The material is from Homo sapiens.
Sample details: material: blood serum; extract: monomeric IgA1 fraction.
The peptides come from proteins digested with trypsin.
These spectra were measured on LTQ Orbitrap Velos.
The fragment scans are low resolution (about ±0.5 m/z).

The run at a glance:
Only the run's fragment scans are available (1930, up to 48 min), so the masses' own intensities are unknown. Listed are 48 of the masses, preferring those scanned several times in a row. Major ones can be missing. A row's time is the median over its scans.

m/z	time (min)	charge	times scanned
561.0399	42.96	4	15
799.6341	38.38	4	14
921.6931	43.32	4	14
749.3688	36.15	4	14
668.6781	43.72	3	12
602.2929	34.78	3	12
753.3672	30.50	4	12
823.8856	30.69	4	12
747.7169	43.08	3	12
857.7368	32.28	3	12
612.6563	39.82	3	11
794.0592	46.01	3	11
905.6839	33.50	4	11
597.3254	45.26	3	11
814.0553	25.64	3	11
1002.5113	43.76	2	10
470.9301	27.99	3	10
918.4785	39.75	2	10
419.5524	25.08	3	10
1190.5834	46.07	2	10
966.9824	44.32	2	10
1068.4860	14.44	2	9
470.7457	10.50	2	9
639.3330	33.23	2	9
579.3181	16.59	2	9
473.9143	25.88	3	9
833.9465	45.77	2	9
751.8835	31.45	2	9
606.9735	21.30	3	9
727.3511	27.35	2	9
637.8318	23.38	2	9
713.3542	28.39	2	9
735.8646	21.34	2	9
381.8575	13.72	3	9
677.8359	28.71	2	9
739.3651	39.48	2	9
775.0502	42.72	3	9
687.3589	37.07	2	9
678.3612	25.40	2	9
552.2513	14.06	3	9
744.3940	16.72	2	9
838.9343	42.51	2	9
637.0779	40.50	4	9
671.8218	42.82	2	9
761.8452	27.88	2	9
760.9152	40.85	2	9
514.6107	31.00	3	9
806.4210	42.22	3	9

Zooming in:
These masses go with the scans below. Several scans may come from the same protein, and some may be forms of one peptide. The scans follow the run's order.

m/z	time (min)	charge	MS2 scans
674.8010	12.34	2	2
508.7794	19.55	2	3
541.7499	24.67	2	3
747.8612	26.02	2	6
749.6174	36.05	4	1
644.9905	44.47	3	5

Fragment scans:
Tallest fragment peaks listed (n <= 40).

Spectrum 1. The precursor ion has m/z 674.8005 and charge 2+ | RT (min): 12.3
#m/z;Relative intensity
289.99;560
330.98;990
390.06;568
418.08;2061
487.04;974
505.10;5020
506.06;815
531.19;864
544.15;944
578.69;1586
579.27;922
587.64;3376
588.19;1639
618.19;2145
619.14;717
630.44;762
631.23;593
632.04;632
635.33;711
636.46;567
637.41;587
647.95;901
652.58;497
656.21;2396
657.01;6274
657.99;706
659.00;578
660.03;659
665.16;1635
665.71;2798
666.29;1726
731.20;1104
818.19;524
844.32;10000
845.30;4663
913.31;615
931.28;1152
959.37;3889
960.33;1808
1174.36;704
Identified fragments: 289.99 y2+, 390.06 b4+, 418.08 y3+, 487.04 b5-H2O+, 505.10 b5+, 506.06 b5+ M+1, 531.19 y4+, 544.15 y9++, 578.69 y10-H2O++, 587.64 y10++, 618.19 y5+, 619.14 y5+ M+1, 665.71 parent-H2O++, 731.20 b7+, 818.19 b8+, 844.32 y7+, 845.30 y7+ M+1, 913.31 b9-H2O+, 931.28 b9+, 959.37 y8+, 960.33 y8+ M+1
First choice: SSSQDPESLQDR
Probability correct: 99%
Close rivals: none found
From: Plasma protease C1 inhibitor (SERPING1, P05155)

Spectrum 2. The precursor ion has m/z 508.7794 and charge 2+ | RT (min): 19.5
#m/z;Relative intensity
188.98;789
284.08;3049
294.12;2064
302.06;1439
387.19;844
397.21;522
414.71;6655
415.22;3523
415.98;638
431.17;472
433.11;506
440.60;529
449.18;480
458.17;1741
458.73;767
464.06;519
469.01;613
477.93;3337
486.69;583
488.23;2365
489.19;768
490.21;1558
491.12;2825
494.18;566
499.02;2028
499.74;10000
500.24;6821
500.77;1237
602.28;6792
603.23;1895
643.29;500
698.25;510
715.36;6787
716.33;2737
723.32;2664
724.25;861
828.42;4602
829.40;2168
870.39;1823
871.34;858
Identified fragments: 188.98 b2+, 284.08 b3-H2O+, 294.12 y2+, 302.06 b3+, 387.19 a4+, 397.21 b4-H2O+, 414.71 y7++, 415.22 b4+, 431.17 y3+, 449.18 y8-H2O++, 458.17 y8++, 488.23 y4+, 489.19 y4+ M+1, 499.74 parent-H2O++, 602.28 y5+, 603.23 y5+ M+1, 698.25 y6-NH3+, 715.36 y6+, 716.33 y6+ M+1, 723.32 b7+, 724.25 b7+ M+1, 828.42 y7+, 829.40 y7+ M+1, 870.39 b8+, 871.34 b8+ M+1
First choice: TSLLNGHFK
Probability correct: 99%
Close rivals: none found
From: Inter-alpha-trypsin inhibitor heavy chain H1 (ITIH1, P19827)

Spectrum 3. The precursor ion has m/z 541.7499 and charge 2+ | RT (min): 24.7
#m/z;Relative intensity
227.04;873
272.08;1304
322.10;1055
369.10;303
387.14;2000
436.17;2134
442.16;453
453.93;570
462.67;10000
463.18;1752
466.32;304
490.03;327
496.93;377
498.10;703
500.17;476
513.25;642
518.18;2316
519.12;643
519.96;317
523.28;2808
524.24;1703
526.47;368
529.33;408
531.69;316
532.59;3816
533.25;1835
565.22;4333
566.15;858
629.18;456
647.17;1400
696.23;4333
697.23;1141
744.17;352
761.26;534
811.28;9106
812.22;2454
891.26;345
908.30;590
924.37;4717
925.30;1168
Identified fragments: 272.08 b3+, 322.10 y2+, 369.10 b4-H2O+, 387.14 b4+, 436.17 y3+, 462.67 y7++, 498.10 y8++, 500.17 b5-H2O+, 518.18 b5+, 519.12 b5+ M+1, 532.59 parent-H2O++, 565.22 y4+, 566.15 y4+ M+1, 629.18 b6-H2O+, 647.17 b6+, 696.23 y5+, 697.23 y5+ M+1, 744.17 b7-NH3+, 761.26 b7+, 811.28 y6+, 812.22 y6+ M+1, 891.26 b8-NH3+, 908.30 b8+, 924.37 y7+, 925.30 y7+ M+1
First choice: SALDMENFR
Probability correct: 99%
Close rivals: none found
From: Inter-alpha-trypsin inhibitor heavy chain H2 (ITIH2, P19823)

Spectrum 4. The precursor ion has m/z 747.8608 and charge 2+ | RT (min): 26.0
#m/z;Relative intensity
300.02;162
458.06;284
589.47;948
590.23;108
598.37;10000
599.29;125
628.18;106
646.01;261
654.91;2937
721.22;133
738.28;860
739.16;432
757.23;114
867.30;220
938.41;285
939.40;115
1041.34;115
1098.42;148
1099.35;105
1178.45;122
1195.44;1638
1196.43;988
Identified fragments: 589.47 y11-H2O++, 598.37 y11++, 628.18 b7+, 654.91 y12++, 721.22 y6-NH3+, 738.28 y6+, 757.23 b8+, 867.30 y7+, 938.41 y8+, 939.40 y8+ M+1, 1178.45 y11-NH3+, 1195.44 y11+, 1196.43 y11+ M+1
First choice: SVLPGCAEPWNHGK
Probability correct: 99%
Close rivals: none found
From: Immunoglobulin heavy constant alpha 1 (IGHA1, P01876)

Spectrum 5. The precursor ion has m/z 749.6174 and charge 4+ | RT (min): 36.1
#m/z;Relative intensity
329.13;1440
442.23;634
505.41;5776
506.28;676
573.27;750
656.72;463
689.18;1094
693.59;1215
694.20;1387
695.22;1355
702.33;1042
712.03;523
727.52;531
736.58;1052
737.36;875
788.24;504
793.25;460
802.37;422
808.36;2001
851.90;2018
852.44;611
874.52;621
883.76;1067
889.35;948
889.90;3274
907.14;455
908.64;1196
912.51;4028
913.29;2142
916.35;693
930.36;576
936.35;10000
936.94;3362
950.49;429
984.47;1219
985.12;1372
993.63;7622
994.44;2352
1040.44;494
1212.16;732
Identified fragments: 329.13 y3+, 442.23 y4+, 505.41 y9++, 573.27 y5+, 702.33 y6+, 788.24 b8+, 793.25 y22+++, 808.36 b23+++, 851.90 b24+++, 889.90 b25+++, 908.64 b26+++, 912.51 y8+, 916.35 b9+, 936.35 y26+++, 984.47 b19-H2O++, 993.63 b19++, 1040.44 y19++
First choice: GMADQDGLKPTIDKPSEDSPPLEMLGPR picked at isotope +1
Probability correct: 40%
Close rivals: GMADQ[+0.9840]DGLKPTIDKPSEDSPPLEMLGPR [5%]; something else [55%]
From: Inter-alpha-trypsin inhibitor heavy chain H1 (ITIH1, P19827), if the peptide is right

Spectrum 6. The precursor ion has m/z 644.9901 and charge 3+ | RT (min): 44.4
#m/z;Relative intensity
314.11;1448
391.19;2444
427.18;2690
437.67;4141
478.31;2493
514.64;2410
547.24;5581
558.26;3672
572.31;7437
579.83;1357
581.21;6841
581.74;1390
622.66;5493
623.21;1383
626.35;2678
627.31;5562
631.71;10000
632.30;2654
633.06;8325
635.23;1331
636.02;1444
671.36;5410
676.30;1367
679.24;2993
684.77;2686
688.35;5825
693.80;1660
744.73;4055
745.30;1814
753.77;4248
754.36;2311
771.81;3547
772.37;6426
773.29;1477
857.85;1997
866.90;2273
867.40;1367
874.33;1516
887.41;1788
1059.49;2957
Identified fragments: 314.11 b3+, 391.19 y3+, 427.18 b4+, 437.67 y8++, 514.64 y10-H2O++, 547.24 y5+, 558.26 b5+, 581.21 y11++, 631.71 y12++, 671.36 b6+, 676.30 y6+, 679.24 y13-H2O++, 684.77 b13-H2O++, 688.35 y13++, 693.80 b13++, 745.30 y14-NH3++ or y14-H2O++, 753.77 y14++, 771.81 b15++, 772.37 b7+, 773.29 b7+ M+1, 857.85 y16-H2O++, 866.90 y16++, 874.33 y8+, 887.41 b8+, 1059.49 b10+
First choice: SILIMLTDGDPTEGVTDR
Probability correct: 99%
Close rivals: none found
From: Inter-alpha-trypsin inhibitor heavy chain H1 (ITIH1, P19827)

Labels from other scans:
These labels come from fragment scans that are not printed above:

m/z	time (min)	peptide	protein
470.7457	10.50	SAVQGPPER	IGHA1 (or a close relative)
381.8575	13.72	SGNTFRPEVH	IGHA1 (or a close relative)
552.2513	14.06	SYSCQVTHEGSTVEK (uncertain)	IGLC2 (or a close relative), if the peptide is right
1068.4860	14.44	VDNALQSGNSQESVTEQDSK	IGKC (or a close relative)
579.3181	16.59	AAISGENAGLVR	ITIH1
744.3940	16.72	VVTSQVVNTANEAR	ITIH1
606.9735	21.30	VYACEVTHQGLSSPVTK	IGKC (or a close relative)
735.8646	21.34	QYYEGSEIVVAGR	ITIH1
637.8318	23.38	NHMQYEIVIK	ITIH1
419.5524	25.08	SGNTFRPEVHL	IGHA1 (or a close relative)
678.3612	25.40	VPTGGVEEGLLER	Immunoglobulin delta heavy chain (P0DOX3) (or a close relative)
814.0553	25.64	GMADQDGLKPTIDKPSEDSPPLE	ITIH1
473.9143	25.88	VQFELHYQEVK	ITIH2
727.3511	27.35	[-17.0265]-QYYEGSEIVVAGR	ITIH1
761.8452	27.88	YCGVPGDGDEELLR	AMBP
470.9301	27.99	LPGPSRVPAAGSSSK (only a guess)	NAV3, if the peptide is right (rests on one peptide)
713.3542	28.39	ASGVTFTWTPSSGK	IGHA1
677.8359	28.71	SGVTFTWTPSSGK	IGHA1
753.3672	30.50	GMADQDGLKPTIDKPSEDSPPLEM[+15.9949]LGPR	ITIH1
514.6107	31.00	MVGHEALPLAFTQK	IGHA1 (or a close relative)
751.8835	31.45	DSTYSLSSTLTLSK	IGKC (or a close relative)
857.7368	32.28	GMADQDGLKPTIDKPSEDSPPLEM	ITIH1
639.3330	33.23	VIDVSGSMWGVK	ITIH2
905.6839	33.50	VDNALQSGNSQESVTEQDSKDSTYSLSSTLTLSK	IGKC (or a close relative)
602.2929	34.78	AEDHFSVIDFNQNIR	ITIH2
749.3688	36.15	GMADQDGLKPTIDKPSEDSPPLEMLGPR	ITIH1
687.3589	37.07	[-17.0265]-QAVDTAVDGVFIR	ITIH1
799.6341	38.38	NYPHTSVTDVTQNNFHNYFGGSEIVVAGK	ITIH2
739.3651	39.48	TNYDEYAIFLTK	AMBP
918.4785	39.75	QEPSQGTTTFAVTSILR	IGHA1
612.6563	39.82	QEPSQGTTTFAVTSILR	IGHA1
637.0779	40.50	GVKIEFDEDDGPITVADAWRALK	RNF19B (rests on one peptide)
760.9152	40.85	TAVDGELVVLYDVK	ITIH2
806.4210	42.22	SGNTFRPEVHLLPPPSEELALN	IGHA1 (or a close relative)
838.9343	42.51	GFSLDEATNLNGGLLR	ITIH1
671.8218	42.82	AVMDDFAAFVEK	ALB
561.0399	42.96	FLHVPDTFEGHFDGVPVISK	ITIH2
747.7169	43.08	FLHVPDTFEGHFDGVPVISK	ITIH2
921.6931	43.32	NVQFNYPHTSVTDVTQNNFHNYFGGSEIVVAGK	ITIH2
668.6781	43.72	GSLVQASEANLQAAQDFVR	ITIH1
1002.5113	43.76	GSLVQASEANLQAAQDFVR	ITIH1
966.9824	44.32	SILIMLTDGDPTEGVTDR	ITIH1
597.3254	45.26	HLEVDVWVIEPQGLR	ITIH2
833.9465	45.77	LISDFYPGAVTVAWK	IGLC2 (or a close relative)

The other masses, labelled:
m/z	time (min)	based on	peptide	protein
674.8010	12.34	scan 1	SSSQDPESLQDR	SERPING1
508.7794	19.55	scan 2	TSLLNGHFK	ITIH1
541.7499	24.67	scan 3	SALDMENFR	ITIH2
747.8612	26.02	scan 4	SVLPGCAEPWNHGK	IGHA1
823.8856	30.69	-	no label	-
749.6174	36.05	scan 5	GMADQDGLKPTIDKPSEDSPPLEMLGPR picked at isotope +1 (only a guess)	ITIH1, if the peptide is right
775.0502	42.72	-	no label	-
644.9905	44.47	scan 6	SILIMLTDGDPTEGVTDR	ITIH1
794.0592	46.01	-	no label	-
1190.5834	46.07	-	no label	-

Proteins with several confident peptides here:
- Scans 2 and 6: 2 peptides of Inter-alpha-trypsin inhibitor heavy chain H1 (ITIH1, P19827). These scans cover residues 249-257 and 396-413 of its 911 residues. Scan 5 may belong here too.